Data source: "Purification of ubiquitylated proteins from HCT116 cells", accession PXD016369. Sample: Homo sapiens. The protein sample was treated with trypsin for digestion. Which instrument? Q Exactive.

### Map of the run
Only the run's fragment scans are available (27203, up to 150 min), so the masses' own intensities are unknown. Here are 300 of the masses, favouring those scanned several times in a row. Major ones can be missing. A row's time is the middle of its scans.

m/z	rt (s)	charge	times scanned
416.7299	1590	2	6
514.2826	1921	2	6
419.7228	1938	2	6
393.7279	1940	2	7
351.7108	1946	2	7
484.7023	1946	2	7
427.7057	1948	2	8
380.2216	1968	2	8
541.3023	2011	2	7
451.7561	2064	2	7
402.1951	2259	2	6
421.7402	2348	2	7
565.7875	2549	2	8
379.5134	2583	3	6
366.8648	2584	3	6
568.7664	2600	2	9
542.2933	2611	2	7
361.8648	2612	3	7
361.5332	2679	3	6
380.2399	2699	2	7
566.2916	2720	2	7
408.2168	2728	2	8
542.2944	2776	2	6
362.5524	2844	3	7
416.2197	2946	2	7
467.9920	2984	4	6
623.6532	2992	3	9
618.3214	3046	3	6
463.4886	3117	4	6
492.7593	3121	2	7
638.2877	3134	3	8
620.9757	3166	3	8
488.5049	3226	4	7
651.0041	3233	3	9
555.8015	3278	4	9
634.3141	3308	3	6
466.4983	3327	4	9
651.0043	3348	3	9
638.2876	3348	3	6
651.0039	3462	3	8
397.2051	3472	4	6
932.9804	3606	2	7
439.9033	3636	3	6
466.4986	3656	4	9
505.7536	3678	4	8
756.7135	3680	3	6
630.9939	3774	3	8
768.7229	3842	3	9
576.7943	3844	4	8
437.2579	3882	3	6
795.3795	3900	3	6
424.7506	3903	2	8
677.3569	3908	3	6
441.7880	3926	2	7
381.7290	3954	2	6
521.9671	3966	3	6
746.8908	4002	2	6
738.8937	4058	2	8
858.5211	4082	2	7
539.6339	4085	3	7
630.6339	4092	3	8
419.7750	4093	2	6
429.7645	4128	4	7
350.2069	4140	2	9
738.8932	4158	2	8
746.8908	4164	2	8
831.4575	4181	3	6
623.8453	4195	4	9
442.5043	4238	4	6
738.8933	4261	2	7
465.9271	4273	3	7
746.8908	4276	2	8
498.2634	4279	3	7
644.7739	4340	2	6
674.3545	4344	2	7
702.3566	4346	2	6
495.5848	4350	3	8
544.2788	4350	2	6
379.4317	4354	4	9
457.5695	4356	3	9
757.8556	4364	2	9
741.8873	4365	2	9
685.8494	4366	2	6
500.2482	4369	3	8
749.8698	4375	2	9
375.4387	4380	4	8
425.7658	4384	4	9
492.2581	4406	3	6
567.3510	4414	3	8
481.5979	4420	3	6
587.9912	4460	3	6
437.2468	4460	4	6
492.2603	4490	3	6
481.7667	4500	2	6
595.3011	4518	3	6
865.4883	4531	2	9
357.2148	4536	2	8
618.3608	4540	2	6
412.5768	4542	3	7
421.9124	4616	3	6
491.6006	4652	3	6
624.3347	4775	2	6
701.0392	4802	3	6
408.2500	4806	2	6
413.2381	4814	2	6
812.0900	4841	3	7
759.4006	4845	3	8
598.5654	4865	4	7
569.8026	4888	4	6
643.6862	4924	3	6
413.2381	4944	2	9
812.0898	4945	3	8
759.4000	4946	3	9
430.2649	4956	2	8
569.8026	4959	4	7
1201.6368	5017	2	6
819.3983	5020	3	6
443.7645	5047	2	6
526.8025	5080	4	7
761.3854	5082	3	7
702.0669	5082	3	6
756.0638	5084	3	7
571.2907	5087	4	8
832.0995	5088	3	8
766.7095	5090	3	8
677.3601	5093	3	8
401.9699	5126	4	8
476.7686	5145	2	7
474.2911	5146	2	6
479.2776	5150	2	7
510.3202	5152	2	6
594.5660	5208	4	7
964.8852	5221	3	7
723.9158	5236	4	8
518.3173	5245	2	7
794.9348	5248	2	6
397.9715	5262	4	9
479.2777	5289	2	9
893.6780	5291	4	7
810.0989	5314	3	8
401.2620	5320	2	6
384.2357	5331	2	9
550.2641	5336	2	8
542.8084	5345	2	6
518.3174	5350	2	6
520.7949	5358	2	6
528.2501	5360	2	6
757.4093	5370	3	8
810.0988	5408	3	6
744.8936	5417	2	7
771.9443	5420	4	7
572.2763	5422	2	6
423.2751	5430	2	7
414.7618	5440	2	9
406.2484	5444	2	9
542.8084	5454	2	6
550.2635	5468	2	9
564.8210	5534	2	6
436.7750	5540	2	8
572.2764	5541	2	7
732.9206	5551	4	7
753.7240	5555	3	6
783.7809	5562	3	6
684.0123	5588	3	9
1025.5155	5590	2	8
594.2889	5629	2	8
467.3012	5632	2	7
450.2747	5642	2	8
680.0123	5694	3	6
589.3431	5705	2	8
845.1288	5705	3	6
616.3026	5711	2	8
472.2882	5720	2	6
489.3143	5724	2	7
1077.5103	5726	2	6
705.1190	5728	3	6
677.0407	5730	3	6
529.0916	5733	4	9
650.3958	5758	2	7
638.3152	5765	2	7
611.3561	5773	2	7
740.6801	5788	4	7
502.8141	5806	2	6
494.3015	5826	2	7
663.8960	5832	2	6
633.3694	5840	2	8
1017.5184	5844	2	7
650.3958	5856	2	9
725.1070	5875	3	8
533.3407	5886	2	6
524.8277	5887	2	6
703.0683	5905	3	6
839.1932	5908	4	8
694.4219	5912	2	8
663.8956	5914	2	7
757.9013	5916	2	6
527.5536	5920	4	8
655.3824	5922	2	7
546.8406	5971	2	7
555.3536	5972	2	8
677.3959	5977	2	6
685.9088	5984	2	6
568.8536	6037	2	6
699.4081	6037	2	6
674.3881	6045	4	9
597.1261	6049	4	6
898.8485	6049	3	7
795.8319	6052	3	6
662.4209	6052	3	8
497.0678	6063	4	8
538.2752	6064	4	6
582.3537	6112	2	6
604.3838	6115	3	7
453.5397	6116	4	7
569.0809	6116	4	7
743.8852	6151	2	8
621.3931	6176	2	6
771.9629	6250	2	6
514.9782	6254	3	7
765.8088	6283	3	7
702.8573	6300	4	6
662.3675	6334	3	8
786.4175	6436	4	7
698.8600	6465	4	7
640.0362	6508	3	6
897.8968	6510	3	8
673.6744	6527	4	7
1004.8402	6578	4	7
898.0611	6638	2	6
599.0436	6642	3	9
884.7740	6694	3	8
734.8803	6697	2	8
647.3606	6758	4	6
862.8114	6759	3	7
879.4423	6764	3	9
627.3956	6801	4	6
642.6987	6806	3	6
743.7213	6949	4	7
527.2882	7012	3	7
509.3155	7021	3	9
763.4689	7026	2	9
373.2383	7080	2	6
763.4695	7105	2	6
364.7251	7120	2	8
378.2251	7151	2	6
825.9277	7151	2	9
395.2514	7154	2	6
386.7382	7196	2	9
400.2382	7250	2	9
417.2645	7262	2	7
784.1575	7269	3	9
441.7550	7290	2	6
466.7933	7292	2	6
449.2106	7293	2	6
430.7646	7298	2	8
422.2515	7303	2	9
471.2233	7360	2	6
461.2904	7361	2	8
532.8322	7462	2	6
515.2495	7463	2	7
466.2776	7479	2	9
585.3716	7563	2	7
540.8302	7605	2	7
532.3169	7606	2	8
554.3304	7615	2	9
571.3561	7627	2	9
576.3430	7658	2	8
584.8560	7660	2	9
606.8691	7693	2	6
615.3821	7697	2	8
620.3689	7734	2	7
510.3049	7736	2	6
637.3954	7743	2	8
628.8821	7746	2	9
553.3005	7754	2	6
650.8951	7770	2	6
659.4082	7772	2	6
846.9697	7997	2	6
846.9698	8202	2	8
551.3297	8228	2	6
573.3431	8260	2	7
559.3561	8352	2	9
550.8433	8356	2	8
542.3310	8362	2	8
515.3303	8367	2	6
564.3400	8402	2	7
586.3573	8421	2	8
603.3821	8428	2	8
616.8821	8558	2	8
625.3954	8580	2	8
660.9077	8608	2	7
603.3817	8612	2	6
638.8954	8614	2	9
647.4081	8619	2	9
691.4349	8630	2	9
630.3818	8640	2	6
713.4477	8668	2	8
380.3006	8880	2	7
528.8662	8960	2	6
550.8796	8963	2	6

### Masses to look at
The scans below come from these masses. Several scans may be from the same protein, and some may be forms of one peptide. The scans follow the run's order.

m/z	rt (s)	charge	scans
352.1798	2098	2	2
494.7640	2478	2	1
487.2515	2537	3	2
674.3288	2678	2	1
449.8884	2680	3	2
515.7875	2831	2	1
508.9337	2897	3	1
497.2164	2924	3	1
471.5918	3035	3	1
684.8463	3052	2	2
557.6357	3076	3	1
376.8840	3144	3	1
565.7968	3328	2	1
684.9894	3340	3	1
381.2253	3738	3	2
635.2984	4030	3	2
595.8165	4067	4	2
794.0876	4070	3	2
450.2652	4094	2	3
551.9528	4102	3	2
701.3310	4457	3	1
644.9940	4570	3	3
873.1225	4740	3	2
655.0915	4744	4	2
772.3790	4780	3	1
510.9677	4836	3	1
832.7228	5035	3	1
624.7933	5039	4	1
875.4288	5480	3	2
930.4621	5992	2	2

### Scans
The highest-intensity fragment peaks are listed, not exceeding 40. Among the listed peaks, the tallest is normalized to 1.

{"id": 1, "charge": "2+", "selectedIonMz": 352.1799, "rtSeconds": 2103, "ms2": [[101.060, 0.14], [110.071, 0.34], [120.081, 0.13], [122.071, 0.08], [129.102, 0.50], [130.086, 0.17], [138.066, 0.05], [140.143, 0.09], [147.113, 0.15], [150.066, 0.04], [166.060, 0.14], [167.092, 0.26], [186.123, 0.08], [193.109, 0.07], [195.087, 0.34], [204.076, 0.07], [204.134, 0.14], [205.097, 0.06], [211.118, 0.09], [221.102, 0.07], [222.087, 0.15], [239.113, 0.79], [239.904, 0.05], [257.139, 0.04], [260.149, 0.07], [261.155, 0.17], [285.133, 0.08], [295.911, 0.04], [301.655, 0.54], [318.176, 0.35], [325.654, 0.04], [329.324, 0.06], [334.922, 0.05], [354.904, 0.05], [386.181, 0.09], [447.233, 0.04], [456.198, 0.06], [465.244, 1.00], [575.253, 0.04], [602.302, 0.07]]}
ID: THFGGGK
Posterior probability: 0.99
Protein: Small ribosomal subunit protein eS24 (RPS24, P62847)
Peaks accounted for:
- 147.11: y1
- 204.13: y2
- 261.16: y3
- 318.18: y4
- 465.24: y5
- 602.30: y6
- 301.66: y6++
- 239.11: b2
- 386.18: b3
- 129.10: y1-H2O
- 130.09: y1-NH3
- 186.12: y2-H2O
- 221.10: b2-H2O
- 211.12: a2
- 205.10: int FG
- 257.14: int HF-CO
- 285.13: int HF
- 110.07: Imm-H
- 120.08: Imm-F

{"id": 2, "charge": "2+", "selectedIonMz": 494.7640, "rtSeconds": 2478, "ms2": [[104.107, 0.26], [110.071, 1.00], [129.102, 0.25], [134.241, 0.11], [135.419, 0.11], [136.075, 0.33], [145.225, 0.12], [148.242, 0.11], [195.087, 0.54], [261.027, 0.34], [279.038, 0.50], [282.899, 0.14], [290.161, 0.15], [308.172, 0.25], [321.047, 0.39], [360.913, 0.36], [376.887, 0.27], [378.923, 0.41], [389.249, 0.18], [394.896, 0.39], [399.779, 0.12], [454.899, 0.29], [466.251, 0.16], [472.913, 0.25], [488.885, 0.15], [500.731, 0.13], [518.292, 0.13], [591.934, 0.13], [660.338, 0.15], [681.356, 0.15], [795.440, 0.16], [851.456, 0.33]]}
ID: HGLYEK[GG]K
Posterior probability: 0.95
Could also be: HGLYEKK[GG] (prob. 0.05)
The peaks do not settle the modification site.
Protein: Small ribosomal subunit protein eS24 (RPS24, P62847)
Fragments explained for the leading candidate:
- 389.25: y2
- 518.29: y3
- 681.36: y4
- 851.46: y6
- 195.09: b2
- 308.17: b3
- 129.10: y1-H2O
- 290.16: b3-H2O
- 110.07: Imm-H
- 136.08: Imm-Y

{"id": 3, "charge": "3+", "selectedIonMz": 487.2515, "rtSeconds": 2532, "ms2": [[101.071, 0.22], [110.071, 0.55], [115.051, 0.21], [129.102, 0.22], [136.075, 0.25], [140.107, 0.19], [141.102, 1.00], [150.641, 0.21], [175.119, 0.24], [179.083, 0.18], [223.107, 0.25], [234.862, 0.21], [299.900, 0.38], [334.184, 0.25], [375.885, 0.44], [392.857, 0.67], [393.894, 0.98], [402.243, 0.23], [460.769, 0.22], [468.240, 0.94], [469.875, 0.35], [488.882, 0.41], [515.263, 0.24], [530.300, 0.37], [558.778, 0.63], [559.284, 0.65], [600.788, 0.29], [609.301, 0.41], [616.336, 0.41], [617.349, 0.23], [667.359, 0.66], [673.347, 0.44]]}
ID: K[GG]TSYAQHQQVR
Posterior probability: 0.99
Protein: Small ribosomal subunit protein eS1 (RPS3A, P61247)
Peaks accounted for:
- 175.12: y1
- 402.24: y3
- 530.30: y4
- 667.36: y5
- 334.18: y5++
- 515.26: y8++
- 558.78: y9++
- 609.30: y10++
- 600.79: y10-NH3++
- 101.07: Imm-Q
- 110.07: Imm-H
- 136.08: Imm-Y
- 559.28: y9++ 13C

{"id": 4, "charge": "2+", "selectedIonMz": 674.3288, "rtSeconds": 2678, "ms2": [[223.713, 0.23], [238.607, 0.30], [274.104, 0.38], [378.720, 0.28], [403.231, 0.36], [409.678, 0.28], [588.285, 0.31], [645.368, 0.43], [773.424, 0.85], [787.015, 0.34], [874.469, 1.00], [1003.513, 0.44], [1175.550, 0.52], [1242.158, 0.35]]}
ID: ATGDETGAK[GG]VER
Posterior probability: 0.99
Protein: Small ribosomal subunit protein eS1 (RPS3A, P61247)
Peaks accounted for:
- 403.23: y3
- 645.37: y4
- 773.42: y6
- 874.47: y7
- 1003.51: y8
- 1175.55: y10
- 588.29: y10++
- 274.10: int TGD

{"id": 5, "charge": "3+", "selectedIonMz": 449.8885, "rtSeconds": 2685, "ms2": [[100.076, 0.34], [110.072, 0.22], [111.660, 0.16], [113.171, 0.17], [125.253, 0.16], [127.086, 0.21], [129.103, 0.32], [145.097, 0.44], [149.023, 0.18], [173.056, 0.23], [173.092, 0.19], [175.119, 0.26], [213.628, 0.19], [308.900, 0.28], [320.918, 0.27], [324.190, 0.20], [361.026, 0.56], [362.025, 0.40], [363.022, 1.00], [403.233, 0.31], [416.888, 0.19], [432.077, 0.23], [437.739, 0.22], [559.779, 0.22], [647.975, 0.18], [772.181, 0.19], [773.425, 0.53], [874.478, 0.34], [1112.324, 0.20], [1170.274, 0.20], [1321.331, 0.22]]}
The same neutral mass as scan 4, in a different charge state and at about the same time. Shared peaks include scan 4's y3, y6 and y7.
ID: ATGDETGAK[GG]VER
Posterior probability: 0.99
Protein: Small ribosomal subunit protein eS1 (RPS3A, P61247)
Peaks accounted for:
- 175.12: y1
- 403.23: y3
- 773.43: y6
- 874.48: y7
- 437.74: y7++
- 559.78: y9++
- 173.09: b2
- 145.10: a2

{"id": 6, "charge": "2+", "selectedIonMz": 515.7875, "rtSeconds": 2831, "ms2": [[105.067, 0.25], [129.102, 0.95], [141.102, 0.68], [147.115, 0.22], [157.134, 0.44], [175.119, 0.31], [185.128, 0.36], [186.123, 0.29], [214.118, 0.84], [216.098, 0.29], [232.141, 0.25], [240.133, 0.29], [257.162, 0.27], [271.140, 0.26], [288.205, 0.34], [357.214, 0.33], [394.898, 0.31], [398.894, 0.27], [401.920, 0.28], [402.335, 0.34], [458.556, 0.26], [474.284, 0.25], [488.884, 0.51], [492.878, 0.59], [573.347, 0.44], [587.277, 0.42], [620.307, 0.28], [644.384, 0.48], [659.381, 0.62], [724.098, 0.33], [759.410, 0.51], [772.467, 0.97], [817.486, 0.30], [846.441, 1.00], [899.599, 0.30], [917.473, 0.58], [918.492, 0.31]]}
ID: IASDGLK[GG]GR
Posterior probability: 0.99
Protein: Small ribosomal subunit protein eS1 (RPS3A, P61247)
Peaks accounted for:
- 175.12: y1
- 232.14: y2
- 474.28: y3
- 644.38: y5
- 759.41: y6
- 846.44: y7
- 917.47: y8
- 185.13: b2
- 157.13: a2

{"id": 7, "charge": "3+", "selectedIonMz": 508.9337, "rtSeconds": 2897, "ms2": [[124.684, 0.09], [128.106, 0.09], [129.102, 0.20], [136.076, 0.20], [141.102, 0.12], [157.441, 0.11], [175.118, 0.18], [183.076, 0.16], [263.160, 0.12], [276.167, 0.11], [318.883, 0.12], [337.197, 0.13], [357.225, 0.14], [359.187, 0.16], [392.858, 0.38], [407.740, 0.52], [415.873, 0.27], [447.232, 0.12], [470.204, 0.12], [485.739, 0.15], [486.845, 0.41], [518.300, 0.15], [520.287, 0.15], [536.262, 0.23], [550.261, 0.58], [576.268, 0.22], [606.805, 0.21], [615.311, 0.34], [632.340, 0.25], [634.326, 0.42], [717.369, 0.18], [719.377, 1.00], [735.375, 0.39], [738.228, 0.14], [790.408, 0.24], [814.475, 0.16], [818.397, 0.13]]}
ID: RLSYNTASNK[GG]TR
Posterior probability: 0.99
Protein: Large ribosomal subunit protein eL34 (RPL34, P49207)
Peaks accounted for:
- 175.12: y1
- 276.17: y2
- 518.30: y3
- 632.34: y4
- 719.38: y5
- 790.41: y6
- 357.23: b3
- 520.29: b4
- 634.33: b5
- 735.38: b6
- 447.23: b8++
- 615.31: y4-NH3
- 576.27: y9-NH3++
- 717.37: b6-H2O
- 359.19: b6-H2O++
- 136.08: Imm-Y

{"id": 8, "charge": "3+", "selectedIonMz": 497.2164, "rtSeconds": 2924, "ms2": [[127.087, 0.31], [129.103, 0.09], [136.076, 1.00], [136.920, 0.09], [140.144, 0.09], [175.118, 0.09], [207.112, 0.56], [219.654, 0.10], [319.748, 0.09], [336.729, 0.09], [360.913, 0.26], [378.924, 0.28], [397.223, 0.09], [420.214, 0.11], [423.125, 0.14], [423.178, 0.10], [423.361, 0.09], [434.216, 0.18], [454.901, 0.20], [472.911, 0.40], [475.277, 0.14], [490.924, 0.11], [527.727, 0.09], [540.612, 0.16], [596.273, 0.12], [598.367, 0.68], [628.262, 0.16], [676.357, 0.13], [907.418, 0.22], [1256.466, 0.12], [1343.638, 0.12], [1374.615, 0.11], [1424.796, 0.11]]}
ID: AYGGSM[Oxidation]C[Carbamidomethyl]AK[GG]C[Carbamidomethyl]VR
Posterior probability: 0.99
Protein: Large ribosomal subunit protein eL34 (RPL34, P49207)
Peaks accounted for:
- 175.12: y1
- 434.22: y3
- 676.36: y4
- 907.42: y6
- 527.73: y7++
- 628.26: y10++
- 207.11: a2
- 136.08: Imm-Y

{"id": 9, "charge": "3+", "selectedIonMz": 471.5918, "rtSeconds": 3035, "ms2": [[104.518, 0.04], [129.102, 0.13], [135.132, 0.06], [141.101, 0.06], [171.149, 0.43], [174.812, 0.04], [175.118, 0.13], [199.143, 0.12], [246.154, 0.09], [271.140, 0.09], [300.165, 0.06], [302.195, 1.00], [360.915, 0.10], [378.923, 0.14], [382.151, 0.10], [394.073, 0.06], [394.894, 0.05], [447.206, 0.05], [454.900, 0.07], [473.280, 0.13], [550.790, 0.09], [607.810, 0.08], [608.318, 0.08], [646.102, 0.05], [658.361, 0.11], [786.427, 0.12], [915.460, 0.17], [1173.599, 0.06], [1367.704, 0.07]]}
ID: VVGK[GG]EQGQNLAR
Posterior probability: 0.99
Protein: Ras-related protein Rap-1A (RAP1A, P62834) (or a close relative)
Peaks accounted for:
- 175.12: y1
- 246.15: y2
- 473.28: y4
- 658.36: y6
- 915.46: y8
- 607.81: y10++
- 199.14: b2
- 171.15: a2

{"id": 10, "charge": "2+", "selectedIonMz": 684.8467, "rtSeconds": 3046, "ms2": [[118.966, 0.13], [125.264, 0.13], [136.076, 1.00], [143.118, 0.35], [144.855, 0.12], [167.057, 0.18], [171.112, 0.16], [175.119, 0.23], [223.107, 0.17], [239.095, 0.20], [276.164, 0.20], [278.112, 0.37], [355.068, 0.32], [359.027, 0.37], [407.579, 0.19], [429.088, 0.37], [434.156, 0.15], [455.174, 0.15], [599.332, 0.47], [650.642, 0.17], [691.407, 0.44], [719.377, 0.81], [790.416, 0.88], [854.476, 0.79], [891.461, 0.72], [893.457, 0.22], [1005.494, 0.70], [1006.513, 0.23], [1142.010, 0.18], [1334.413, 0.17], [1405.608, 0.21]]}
Compared with scan 7, the neutral mass is about 156.10 Da lighter. Recurring here: that scan's y1, y2, y5 and y6.
ID: LSYNTASNK[GG]TR
Posterior probability: 0.99
Protein: Large ribosomal subunit protein eL34 (RPL34, P49207)
Peaks accounted for:
- 175.12: y1
- 276.16: y2
- 719.38: y5
- 790.42: y6
- 891.46: y7
- 1005.49: y8
- 278.11: int YN
- 136.08: Imm-Y

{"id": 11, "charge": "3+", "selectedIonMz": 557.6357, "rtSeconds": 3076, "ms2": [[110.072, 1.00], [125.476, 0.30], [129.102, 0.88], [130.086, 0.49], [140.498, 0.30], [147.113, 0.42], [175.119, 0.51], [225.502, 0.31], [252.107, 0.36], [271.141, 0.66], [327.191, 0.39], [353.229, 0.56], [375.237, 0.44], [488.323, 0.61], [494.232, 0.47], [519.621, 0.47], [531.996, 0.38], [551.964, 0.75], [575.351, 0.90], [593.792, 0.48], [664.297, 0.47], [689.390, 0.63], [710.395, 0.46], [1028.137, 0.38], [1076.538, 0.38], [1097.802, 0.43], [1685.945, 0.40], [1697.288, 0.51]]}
ID: RPVK[GG]DGGGTNSITVR
Posterior probability: 0.99
Protein: Multidrug resistance-associated protein 1 (ABCC1, P33527)
Peaks accounted for:
- 175.12: y1
- 375.24: y3
- 488.32: y4
- 575.35: y5
- 689.39: y6
- 1076.54: y11
- 353.23: b3
- 710.40: b5
- 551.96: precursor-NH3+++

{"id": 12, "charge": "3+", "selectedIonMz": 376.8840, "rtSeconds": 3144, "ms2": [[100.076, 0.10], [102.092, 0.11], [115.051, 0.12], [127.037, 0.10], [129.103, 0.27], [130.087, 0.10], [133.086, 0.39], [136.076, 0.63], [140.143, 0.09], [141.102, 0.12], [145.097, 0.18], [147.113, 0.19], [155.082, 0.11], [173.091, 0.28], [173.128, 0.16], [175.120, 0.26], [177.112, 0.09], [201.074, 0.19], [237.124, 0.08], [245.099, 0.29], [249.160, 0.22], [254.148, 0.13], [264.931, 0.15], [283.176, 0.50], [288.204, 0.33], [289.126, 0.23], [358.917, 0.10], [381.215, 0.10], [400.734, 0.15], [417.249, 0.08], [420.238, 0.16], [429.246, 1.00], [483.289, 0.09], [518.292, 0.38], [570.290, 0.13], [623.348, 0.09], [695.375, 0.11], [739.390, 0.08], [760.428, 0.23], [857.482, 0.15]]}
ID: ATVPK[GG]TEIR
Posterior probability: 0.99
Protein: Small ribosomal subunit protein eS24 (RPS24, P62847)
Peaks accounted for:
- 175.12: y1
- 288.20: y2
- 417.25: y3
- 518.29: y4
- 760.43: y5
- 857.48: y6
- 429.25: y6++
- 173.09: b2
- 420.24: y6-H2O++
- 155.08: b2-H2O
- 254.15: b3-H2O
- 695.38: b6-NH3
- 145.10: a2
- 570.29: int PK[GG]TE

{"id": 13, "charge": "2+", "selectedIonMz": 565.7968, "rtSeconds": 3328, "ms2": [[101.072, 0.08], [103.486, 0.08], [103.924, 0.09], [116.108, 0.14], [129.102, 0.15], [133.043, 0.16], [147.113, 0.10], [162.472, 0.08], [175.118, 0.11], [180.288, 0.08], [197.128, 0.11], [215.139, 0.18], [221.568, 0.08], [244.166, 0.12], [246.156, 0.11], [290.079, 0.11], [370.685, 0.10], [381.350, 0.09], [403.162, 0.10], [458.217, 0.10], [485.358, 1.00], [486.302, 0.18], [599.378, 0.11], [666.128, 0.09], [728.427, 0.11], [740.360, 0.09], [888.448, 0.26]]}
ID: ELC[Carbamidomethyl]ELK[GG]PK
Posterior probability: 0.99
Protein: Cysteine and histidine-rich domain-containing protein 1 (CHORDC1, Q9UHD1)
Peaks accounted for:
- 147.11: y1
- 244.17: y2
- 486.30: y3
- 599.38: y4
- 728.43: y5
- 888.45: y6
- 403.16: b3
- 129.10: y1-H2O
- 215.14: a2
- 133.04: Imm-C(cam)

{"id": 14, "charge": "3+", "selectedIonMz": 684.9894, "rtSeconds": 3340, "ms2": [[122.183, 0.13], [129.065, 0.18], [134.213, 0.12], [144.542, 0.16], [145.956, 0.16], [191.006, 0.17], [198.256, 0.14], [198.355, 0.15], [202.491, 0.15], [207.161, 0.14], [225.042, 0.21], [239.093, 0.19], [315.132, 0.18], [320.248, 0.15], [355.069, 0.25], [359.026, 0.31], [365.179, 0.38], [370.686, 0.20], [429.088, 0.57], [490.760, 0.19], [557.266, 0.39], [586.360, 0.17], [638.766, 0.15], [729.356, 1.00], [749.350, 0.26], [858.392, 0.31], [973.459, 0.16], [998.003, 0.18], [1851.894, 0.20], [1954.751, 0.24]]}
ID: GAEGK[GG]PGVEAGQEPAEAGER
Posterior probability: 0.90
Protein: Next to BRCA1 gene 1 protein (NBR1, Q14596)
Peaks accounted for:
- 729.36: y7
- 365.18: y7++
- 858.39: y8
- 129.07: b2
- 315.13: b4
- 557.27: b5

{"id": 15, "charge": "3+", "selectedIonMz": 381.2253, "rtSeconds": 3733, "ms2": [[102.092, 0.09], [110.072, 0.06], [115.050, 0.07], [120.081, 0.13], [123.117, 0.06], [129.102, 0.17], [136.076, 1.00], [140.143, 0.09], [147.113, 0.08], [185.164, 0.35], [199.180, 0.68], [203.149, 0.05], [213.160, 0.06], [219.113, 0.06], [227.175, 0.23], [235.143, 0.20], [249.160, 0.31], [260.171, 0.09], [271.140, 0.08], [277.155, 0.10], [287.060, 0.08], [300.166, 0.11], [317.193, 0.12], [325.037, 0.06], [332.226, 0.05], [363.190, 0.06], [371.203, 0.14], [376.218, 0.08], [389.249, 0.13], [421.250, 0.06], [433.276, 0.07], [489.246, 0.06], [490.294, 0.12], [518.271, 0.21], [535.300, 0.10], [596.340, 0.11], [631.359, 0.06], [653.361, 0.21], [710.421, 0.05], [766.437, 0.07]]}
ID: IVYLYTK[GG]K
Posterior probability: 0.99
Protein: Large ribosomal subunit protein eL34 (RPL34, P49207)
Peaks accounted for:
- 147.11: y1
- 389.25: y2
- 490.29: y3
- 653.36: y4
- 766.44: y5
- 213.16: b2
- 376.22: b3
- 129.10: y1-H2O
- 185.16: a2
- 136.08: Imm-Y

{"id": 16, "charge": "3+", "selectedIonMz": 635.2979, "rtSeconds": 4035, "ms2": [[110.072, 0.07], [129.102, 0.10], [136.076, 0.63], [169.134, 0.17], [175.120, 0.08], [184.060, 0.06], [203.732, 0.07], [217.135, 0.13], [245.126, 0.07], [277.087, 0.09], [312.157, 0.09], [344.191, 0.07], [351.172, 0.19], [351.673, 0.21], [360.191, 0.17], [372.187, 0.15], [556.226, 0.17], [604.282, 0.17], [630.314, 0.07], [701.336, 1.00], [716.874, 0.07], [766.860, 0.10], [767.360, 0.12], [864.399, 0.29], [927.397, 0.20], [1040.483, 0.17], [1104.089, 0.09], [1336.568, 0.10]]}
ID: K[GG]EPVDEDLYPEHYR
Posterior probability: 0.99
Protein: DNA (cytosine-5)-methyltransferase 1 (DNMT1, P26358)
Peaks accounted for:
- 175.12: y1
- 604.28: y4
- 701.34: y5
- 351.17: y5++
- 864.40: y6
- 1336.57: y10
- 766.86: y12++
- 372.19: b2
- 927.40: b7
- 1040.48: b8
- 344.19: a2
- 312.16: int PVD
- 556.23: int PVDED
- 110.07: Imm-H
- 136.08: Imm-Y
- 767.36: y12++ 13C

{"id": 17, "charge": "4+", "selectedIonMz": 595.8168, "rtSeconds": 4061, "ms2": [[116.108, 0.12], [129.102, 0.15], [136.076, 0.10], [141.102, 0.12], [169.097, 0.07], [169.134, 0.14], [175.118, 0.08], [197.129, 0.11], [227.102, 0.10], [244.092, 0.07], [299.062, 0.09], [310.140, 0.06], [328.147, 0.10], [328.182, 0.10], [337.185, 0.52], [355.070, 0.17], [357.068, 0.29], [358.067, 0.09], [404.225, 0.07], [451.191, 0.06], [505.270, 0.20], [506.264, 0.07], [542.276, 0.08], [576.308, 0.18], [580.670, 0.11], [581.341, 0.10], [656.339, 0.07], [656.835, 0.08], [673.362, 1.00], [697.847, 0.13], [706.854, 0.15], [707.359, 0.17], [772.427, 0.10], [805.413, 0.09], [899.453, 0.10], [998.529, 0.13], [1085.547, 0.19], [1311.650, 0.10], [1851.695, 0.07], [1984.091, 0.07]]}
ID: RK[GG]ELEEVSPETPVVPATTQR
Posterior probability: 0.99
Protein: Plectin (PLEC, Q15149)
Peaks accounted for:
- 175.12: y1
- 404.23: y3
- 505.27: y4
- 576.31: y5
- 673.36: y6
- 337.19: y6++
- 772.43: y7
- 899.45: b6
- 998.53: b7
- 1085.55: b8
- 1311.65: b10
- 656.34: b10++
- 706.85: b11++
- 328.18: y6-H2O++
- 697.85: b11-H2O++
- 141.10: int PA-CO
- 169.10: int PA
- 169.13: int PV-CO
- 197.13: int PV
- 227.10: int PE
- 310.14: int PET-H2O
- 328.15: int PET
- 656.84: b10++ 13C
- 707.36: b11++ 13C

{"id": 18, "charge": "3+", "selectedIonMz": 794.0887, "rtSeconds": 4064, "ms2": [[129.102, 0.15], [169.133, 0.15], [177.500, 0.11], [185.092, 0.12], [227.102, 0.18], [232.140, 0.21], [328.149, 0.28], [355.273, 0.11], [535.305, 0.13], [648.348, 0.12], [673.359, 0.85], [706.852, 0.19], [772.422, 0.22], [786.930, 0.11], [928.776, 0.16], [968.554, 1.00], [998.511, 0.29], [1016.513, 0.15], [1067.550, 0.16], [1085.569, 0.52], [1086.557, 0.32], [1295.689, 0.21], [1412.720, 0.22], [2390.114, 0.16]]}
Same neutral mass as scan 17, in a different charge state and at about the same time. Recurring here: scan 17's b7, b8, b11++, y6 and y7.
ID: RK[GG]ELEEVSPETPVVPATTQR
Posterior probability: 0.90
Protein: Plectin (PLEC, Q15149)
Peaks accounted for:
- 673.36: y6
- 772.42: y7
- 968.55: y9
- 535.31: y10++
- 1295.69: y12
- 648.35: y12++
- 998.51: b7
- 1085.57: b8
- 1412.72: b11
- 706.85: b11++
- 1067.55: b8-H2O
- 185.09: int SP
- 227.10: int PE
- 328.15: int PET

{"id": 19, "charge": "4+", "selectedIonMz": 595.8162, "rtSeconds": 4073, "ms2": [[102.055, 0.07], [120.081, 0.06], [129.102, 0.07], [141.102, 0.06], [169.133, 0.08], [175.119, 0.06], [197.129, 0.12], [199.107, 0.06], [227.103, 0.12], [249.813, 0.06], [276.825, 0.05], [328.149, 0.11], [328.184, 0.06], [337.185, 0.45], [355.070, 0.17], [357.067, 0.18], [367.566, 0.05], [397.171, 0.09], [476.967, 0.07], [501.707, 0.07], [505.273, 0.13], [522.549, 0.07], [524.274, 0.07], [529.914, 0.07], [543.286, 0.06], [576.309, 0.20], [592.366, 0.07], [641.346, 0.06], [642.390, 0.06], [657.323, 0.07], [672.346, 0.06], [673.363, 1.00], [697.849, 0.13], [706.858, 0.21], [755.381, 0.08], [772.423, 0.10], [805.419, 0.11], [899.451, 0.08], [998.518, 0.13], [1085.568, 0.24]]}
The same precursor as scan 17 and at about the same time. Shared peaks include scan 17's b8, b11++, y1, y4, y5, y6, y6++ and y7.
ID: RK[GG]ELEEVSPETPVVPATTQR
Posterior probability: 0.99
Protein: Plectin (PLEC, Q15149)
Peaks accounted for:
- 175.12: y1
- 505.27: y4
- 576.31: y5
- 673.36: y6
- 337.19: y6++
- 772.42: y7
- 899.45: b6
- 998.52: b7
- 1085.57: b8
- 543.29: b8++
- 706.86: b11++
- 755.38: b12++
- 328.18: y6-H2O++
- 697.85: b11-H2O++
- 169.13: int PV-CO
- 197.13: int PV
- 199.11: int TP
- 227.10: int PE
- 328.15: int PET
- 524.27: int PETPV
- 102.06: Imm-E

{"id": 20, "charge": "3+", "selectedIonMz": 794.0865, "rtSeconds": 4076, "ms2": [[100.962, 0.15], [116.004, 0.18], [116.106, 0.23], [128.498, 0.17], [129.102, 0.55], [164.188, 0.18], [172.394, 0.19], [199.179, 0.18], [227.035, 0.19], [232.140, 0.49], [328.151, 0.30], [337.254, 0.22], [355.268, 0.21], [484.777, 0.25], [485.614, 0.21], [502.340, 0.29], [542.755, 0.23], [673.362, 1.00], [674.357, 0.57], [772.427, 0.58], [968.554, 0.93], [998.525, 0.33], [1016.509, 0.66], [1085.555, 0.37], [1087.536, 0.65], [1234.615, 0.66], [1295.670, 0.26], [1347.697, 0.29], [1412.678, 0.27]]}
Same neutral mass as scan 17, in a different charge state and at about the same time. Recurring here: scan 17's b7, b8, y6 and y7.
ID: RK[GG]ELEEVSPETPVVPATTQR
Posterior probability: 0.90
Protein: Plectin (PLEC, Q15149)
Peaks accounted for:
- 673.36: y6
- 772.43: y7
- 968.55: y9
- 484.78: y9++
- 1295.67: y12
- 998.53: b7
- 1085.56: b8
- 1412.68: b11
- 328.15: int PET

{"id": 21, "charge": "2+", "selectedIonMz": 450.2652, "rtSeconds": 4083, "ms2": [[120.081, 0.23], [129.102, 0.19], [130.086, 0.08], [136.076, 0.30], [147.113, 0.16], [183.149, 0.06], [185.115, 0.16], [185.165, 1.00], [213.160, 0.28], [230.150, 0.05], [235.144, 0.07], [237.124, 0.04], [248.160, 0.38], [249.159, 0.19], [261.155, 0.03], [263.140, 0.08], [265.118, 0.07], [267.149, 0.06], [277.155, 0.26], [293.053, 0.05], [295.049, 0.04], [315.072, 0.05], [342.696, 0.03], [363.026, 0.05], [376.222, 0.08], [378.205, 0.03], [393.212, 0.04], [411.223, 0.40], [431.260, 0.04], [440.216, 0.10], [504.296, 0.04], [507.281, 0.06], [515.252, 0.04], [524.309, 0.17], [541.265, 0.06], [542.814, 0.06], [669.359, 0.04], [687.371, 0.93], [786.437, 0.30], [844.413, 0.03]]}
Compared with scan 15, the neutral mass is about 242.14 Da lighter. Shared peaks include that scan's b2, b3 and y1. Moved by the same mass: that scan's y3 to 248.16 (y2 here), y4 to 411.22 (y3 here), y5 to 524.31 (y4 here).
ID: IVYLYTK
Posterior probability: 0.99
Protein: Large ribosomal subunit protein eL34 (RPL34, P49207)
Peaks accounted for:
- 147.11: y1
- 248.16: y2
- 411.22: y3
- 524.31: y4
- 687.37: y5
- 786.44: y6
- 213.16: b2
- 376.22: b3
- 129.10: y1-H2O
- 130.09: y1-NH3
- 230.15: y2-H2O
- 393.21: y3-H2O
- 507.28: y4-NH3
- 669.36: y5-H2O
- 185.17: a2
- 235.14: int VY-CO
- 237.12: int YT-CO
- 249.16: int YL-CO
- 263.14: int VY
- 265.12: int YT
- 277.16: int YL
- 440.22: int YLY
- 541.27: int YLYT
- 136.08: Imm-Y

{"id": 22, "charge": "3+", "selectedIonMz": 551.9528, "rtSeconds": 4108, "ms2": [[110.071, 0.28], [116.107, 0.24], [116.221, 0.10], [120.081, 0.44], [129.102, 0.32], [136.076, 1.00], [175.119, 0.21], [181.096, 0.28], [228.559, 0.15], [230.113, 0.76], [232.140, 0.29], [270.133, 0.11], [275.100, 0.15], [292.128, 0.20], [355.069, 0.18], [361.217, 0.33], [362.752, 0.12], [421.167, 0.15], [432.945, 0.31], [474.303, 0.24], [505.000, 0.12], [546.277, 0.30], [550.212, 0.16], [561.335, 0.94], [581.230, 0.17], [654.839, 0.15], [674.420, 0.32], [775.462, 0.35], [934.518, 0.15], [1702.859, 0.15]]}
ID: YQEESK[GG]TLSLVSR
Posterior probability: 0.99
Protein: Cleavage and polyadenylation specificity factor subunit 1 (CPSF1, Q10570)
Peaks accounted for:
- 175.12: y1
- 361.22: y3
- 474.30: y4
- 561.34: y5
- 674.42: y6
- 775.46: y7
- 292.13: b2
- 421.17: b3
- 550.21: b4
- 275.10: b2-NH3
- 546.28: precursor-NH3+++
- 136.08: Imm-Y

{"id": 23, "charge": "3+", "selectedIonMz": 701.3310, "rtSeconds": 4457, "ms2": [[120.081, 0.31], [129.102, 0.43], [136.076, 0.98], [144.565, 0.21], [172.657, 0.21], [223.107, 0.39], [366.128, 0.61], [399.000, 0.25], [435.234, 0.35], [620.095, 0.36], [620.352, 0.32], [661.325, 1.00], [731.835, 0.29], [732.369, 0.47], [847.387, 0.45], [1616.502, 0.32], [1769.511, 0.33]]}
ID: YSDYIK[GG]GSNLDAPEPYR
Posterior probability: 0.90
Protein: DNA (cytosine-5)-methyltransferase 1 (DNMT1, P26358)
Peaks accounted for:
- 435.23: y3
- 661.33: y5
- 732.37: y6
- 847.39: y7
- 366.13: b3
- 223.11: a2
- 136.08: Imm-Y

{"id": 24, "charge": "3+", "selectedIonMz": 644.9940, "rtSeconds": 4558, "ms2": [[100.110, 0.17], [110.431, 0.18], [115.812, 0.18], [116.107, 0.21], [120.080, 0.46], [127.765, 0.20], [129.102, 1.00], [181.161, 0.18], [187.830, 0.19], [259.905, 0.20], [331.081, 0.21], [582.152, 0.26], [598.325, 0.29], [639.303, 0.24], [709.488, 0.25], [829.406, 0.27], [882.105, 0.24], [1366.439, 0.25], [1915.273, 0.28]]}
ID: no confident match

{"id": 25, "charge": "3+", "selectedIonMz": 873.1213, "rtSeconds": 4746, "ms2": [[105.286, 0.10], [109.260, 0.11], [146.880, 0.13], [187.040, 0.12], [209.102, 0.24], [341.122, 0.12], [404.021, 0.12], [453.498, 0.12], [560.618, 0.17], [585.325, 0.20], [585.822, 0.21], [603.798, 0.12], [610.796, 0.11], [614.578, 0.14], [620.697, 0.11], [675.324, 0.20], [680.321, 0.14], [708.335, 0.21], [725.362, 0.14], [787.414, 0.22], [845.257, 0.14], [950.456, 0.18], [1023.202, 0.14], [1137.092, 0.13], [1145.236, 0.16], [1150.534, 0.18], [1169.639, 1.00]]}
ID: AHEEQLK[GG]EAQAVPATLPELEATK
Posterior probability: 0.90
Protein: Plectin (PLEC, Q15149)
Peaks accounted for:
- 787.41: y7
- 1169.64: y11
- 585.33: y11++
- 209.10: b2
- 708.34: b6
- 950.46: b7
- 1150.53: b9
- 675.32: b11++
- 585.82: y11++ 13C

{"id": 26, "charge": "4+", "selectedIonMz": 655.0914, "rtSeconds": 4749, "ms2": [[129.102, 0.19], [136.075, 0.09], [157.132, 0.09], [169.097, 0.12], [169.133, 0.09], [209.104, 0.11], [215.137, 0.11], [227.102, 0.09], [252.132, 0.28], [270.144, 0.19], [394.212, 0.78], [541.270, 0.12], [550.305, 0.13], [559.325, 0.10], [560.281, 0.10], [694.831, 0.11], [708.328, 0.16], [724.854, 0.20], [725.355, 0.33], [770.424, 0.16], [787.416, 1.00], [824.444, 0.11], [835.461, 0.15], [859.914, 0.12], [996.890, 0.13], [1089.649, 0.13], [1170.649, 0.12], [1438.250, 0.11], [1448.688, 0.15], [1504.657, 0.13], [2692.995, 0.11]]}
Same neutral mass as scan 25, at another charge and at about the same time. Shared peaks include scan 25's b2, b6 and y7.
ID: AHEEQLK[GG]EAQAVPATLPELEATK
Posterior probability: 0.60
Protein: Plectin (PLEC, Q15149), if the peptide is right
Peaks accounted for:
- 787.42: y7
- 394.21: y7++
- 209.10: b2
- 708.33: b6
- 1448.69: b12
- 724.85: b12++
- 129.10: y1-H2O
- 169.10: int PA
- 215.14: int TL
- 227.10: int PE
- 252.13: int PAT-H2O
- 270.14: int PAT
- 725.36: b12++ 13C

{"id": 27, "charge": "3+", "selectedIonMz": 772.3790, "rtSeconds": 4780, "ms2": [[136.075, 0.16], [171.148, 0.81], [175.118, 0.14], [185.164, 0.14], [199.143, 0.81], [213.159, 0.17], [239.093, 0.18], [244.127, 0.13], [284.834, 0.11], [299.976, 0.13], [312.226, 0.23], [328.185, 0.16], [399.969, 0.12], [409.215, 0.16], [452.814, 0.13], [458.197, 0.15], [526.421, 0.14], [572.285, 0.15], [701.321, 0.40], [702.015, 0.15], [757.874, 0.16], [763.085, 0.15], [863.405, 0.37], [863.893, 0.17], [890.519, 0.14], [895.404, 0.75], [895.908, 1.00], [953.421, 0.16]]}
ID: VVIVDPETGK[GG]EM[Oxidation]SVYEAYR
Posterior probability: 0.90
Protein: Plectin (PLEC, Q15149)
Peaks accounted for:
- 175.12: y1
- 409.22: y3
- 701.32: y5
- 895.40: y14++
- 199.14: b2
- 312.23: b3
- 863.41: y14-CH4SO++
- 171.15: a2
- 185.16: int VI-CO
- 213.16: int VI
- 328.19: int IVD
- 136.08: Imm-Y
- 895.91: y14++ 13C

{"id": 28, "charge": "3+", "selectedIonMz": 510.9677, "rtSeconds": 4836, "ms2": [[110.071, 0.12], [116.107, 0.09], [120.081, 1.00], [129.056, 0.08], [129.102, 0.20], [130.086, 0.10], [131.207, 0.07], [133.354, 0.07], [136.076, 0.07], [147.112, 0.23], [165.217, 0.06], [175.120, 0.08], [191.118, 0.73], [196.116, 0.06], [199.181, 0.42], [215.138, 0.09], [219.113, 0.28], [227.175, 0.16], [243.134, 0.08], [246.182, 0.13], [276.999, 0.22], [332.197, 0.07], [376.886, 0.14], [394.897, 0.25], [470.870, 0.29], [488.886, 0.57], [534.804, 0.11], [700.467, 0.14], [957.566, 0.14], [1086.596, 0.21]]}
ID: AFLIEEQK[GG]IVVK
Posterior probability: 0.99
Protein: Large ribosomal subunit protein eL34 (RPL34, P49207)
Peaks accounted for:
- 147.11: y1
- 246.18: y2
- 700.47: y5
- 957.57: y7
- 1086.60: y8
- 219.11: b2
- 332.20: b3
- 129.10: y1-H2O
- 130.09: y1-NH3
- 534.80: y8-H2O++
- 191.12: a2
- 199.18: int LI-CO
- 215.14: int IE-CO
- 227.18: int LI
- 243.13: int IE
- 120.08: Imm-F

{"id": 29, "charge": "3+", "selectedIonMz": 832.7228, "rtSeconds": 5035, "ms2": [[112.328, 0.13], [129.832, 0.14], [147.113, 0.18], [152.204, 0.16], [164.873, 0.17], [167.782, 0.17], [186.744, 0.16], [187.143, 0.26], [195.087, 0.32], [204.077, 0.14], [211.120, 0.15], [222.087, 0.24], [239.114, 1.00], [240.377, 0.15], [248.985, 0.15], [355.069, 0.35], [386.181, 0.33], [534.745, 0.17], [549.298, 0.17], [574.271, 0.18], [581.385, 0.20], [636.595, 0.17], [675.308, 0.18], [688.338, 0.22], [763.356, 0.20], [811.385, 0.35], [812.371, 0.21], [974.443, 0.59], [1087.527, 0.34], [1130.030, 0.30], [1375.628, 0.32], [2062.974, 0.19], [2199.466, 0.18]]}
Relative to scan 1, this peptide measures about 1792.80 Da heavier. Shared peaks include that scan's b2, b3 and y1.
ID: THFGGGK[GG]TTGFGM[Oxidation]IYDSLDYAK
Posterior probability: 0.90
Protein: Small ribosomal subunit protein eS24 (RPS24, P62847)
Peaks accounted for:
- 147.11: y1
- 811.39: y7
- 974.44: y8
- 1087.53: y9
- 239.11: b2
- 386.18: b3
- 211.12: a2

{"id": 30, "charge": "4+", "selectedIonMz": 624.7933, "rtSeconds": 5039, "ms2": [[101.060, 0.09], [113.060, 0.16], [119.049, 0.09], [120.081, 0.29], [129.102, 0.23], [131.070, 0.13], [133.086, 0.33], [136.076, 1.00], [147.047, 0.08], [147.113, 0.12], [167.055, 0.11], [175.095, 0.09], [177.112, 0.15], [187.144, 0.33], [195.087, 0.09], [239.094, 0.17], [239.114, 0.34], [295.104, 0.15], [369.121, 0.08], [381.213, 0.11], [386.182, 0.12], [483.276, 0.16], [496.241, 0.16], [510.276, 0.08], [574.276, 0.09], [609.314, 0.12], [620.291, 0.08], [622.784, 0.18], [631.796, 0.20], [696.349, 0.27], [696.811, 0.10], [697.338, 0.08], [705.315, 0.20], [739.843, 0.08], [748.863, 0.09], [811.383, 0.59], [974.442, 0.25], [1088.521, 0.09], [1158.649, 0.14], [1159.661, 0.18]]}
Same neutral mass as scan 29, at another charge and at about the same time. The peaks in common include scan 29's b2, b3, y1, y7 and y8.
ID: THFGGGK[GG]TTGFGM[Oxidation]IYDSLDYAK
Posterior probability: 0.99
Protein: Small ribosomal subunit protein eS24 (RPS24, P62847)
Peaks accounted for:
- 147.11: y1
- 381.21: y3
- 496.24: y4
- 696.35: y6
- 811.38: y7
- 974.44: y8
- 239.11: b2
- 386.18: b3
- 631.80: b12++
- 705.32: b13++
- 129.10: y1-H2O
- 696.81: b13-NH3++
- 620.29: precursor-H2O++++
- 120.08: Imm-F
- 136.08: Imm-Y

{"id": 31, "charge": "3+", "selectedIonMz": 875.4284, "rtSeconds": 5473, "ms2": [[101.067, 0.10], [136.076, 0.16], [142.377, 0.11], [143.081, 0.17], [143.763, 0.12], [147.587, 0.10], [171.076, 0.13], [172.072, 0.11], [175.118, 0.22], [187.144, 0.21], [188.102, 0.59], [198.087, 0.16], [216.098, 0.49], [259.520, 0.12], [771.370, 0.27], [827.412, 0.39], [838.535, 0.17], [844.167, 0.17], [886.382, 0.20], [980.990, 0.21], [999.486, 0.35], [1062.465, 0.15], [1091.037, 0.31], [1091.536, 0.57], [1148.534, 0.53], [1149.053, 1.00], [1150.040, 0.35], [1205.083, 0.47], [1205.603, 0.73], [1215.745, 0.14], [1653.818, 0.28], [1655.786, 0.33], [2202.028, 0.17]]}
ID: NTLDGYGIHPK[GG]SIDLDNYFTAR
Posterior probability: 0.90
Protein: Endoplasmic reticulum membrane sensor NFE2L1 (NFE2L1, Q14494)
Peaks accounted for:
- 175.12: y1
- 771.37: y6
- 999.49: y8
- 1653.82: y13
- 827.41: y13++
- 980.99: y16++
- 1091.04: y18++
- 1205.08: y20++
- 216.10: b2
- 198.09: b2-H2O
- 188.10: a2
- 136.08: Imm-Y
- 1091.54: y18++ 13C

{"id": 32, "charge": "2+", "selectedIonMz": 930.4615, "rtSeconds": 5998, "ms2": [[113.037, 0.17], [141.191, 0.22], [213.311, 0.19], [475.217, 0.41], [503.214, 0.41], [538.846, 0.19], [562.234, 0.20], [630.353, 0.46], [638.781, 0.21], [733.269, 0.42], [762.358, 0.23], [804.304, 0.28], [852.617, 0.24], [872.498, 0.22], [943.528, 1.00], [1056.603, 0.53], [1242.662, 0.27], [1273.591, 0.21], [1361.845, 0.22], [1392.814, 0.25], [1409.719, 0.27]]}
ID: [Gln->pyro-Glu]-QYDIDDAIAK[GG]NLIDR
Posterior probability: 0.99
Protein: Plectin (PLEC, Q15149)
Peaks accounted for:
- 630.35: y5
- 872.50: y6
- 943.53: y7
- 1056.60: y8
- 1242.66: y10
- 503.21: b4
- 733.27: b6
- 804.30: b7
- 475.22: a4

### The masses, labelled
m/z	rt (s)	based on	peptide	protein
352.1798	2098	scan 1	THFGGGK	RPS24
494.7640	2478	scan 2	HGLYEK[GG]K (site uncertain)	RPS24
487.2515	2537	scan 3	K[GG]TSYAQHQQVR	RPS3A
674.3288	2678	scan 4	ATGDETGAK[GG]VER	RPS3A
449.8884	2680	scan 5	ATGDETGAK[GG]VER	RPS3A
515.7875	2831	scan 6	IASDGLK[GG]GR	RPS3A
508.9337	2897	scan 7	RLSYNTASNK[GG]TR	RPL34
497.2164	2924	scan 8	AYGGSM[Oxidation]C[Carbamidomethyl]AK[GG]C[Carbamidomethyl]VR	RPL34
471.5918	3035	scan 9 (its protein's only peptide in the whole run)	VVGK[GG]EQGQNLAR	RAP1A (or a close relative) (rests on one peptide)
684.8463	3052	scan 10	LSYNTASNK[GG]TR	RPL34
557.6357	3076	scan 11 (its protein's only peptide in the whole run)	RPVK[GG]DGGGTNSITVR	ABCC1 (rests on one peptide)
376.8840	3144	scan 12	ATVPK[GG]TEIR	RPS24
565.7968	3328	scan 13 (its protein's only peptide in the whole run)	ELC[Carbamidomethyl]ELK[GG]PK	CHORDC1 (rests on one peptide)
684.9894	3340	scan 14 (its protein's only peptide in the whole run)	GAEGK[GG]PGVEAGQEPAEAGER	NBR1 (rests on one peptide)
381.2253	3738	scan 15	IVYLYTK[GG]K	RPL34
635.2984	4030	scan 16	K[GG]EPVDEDLYPEHYR	DNMT1
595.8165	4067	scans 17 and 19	RK[GG]ELEEVSPETPVVPATTQR	PLEC
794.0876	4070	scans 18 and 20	RK[GG]ELEEVSPETPVVPATTQR	PLEC
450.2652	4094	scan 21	IVYLYTK	RPL34
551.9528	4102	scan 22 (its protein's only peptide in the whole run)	YQEESK[GG]TLSLVSR	CPSF1 (rests on one peptide)
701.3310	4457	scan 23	YSDYIK[GG]GSNLDAPEPYR	DNMT1
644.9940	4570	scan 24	unknown	-
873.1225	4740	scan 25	AHEEQLK[GG]EAQAVPATLPELEATK	PLEC
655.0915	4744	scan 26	AHEEQLK[GG]EAQAVPATLPELEATK (uncertain)	PLEC, if the peptide is right
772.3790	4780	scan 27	VVIVDPETGK[GG]EM[Oxidation]SVYEAYR	PLEC
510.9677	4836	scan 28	AFLIEEQK[GG]IVVK	RPL34
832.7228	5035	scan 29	THFGGGK[GG]TTGFGM[Oxidation]IYDSLDYAK	RPS24
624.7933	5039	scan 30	THFGGGK[GG]TTGFGM[Oxidation]IYDSLDYAK	RPS24
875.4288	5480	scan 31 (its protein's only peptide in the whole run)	NTLDGYGIHPK[GG]SIDLDNYFTAR	NFE2L1 (rests on one peptide)
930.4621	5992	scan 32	[Gln->pyro-Glu]-QYDIDDAIAK[GG]NLIDR	PLEC

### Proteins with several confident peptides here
- Scans 1, 2, 12, 29 and 30: 4 peptides of Small ribosomal subunit protein eS24 (RPS24, P62847). These scans cover residues 33-41, 62-83 and 94-100 of its 133 residues.
- Scans 3, 4, 5 and 6: 3 peptides of Small ribosomal subunit protein eS1 (RPS3A, P61247). These scans cover residues 57-65, 152-162 and 241-252 of its 264 residues.
- Scans 7, 8, 10, 15, 21 and 28: 6 peptides of Large ribosomal subunit protein eL34 (RPL34, P49207). These scans cover residues 10-21, 30-37, 77-88 and 94-105 of its 117 residues.
- Scans 16 and 23: 2 peptides of DNA (cytosine-5)-methyltransferase 1 (DNMT1, P26358). These scans cover residues 961-974 and 976-992 of its 1616 residues.
- Scans 17, 18, 19, 20, 25, 27 and 32: 4 peptides of Plectin (PLEC, Q15149). These scans cover residues 142-161, 1244-1266, 4278-4296 and 4339-4353 of its 4684 residues. Scan 26 may belong here too.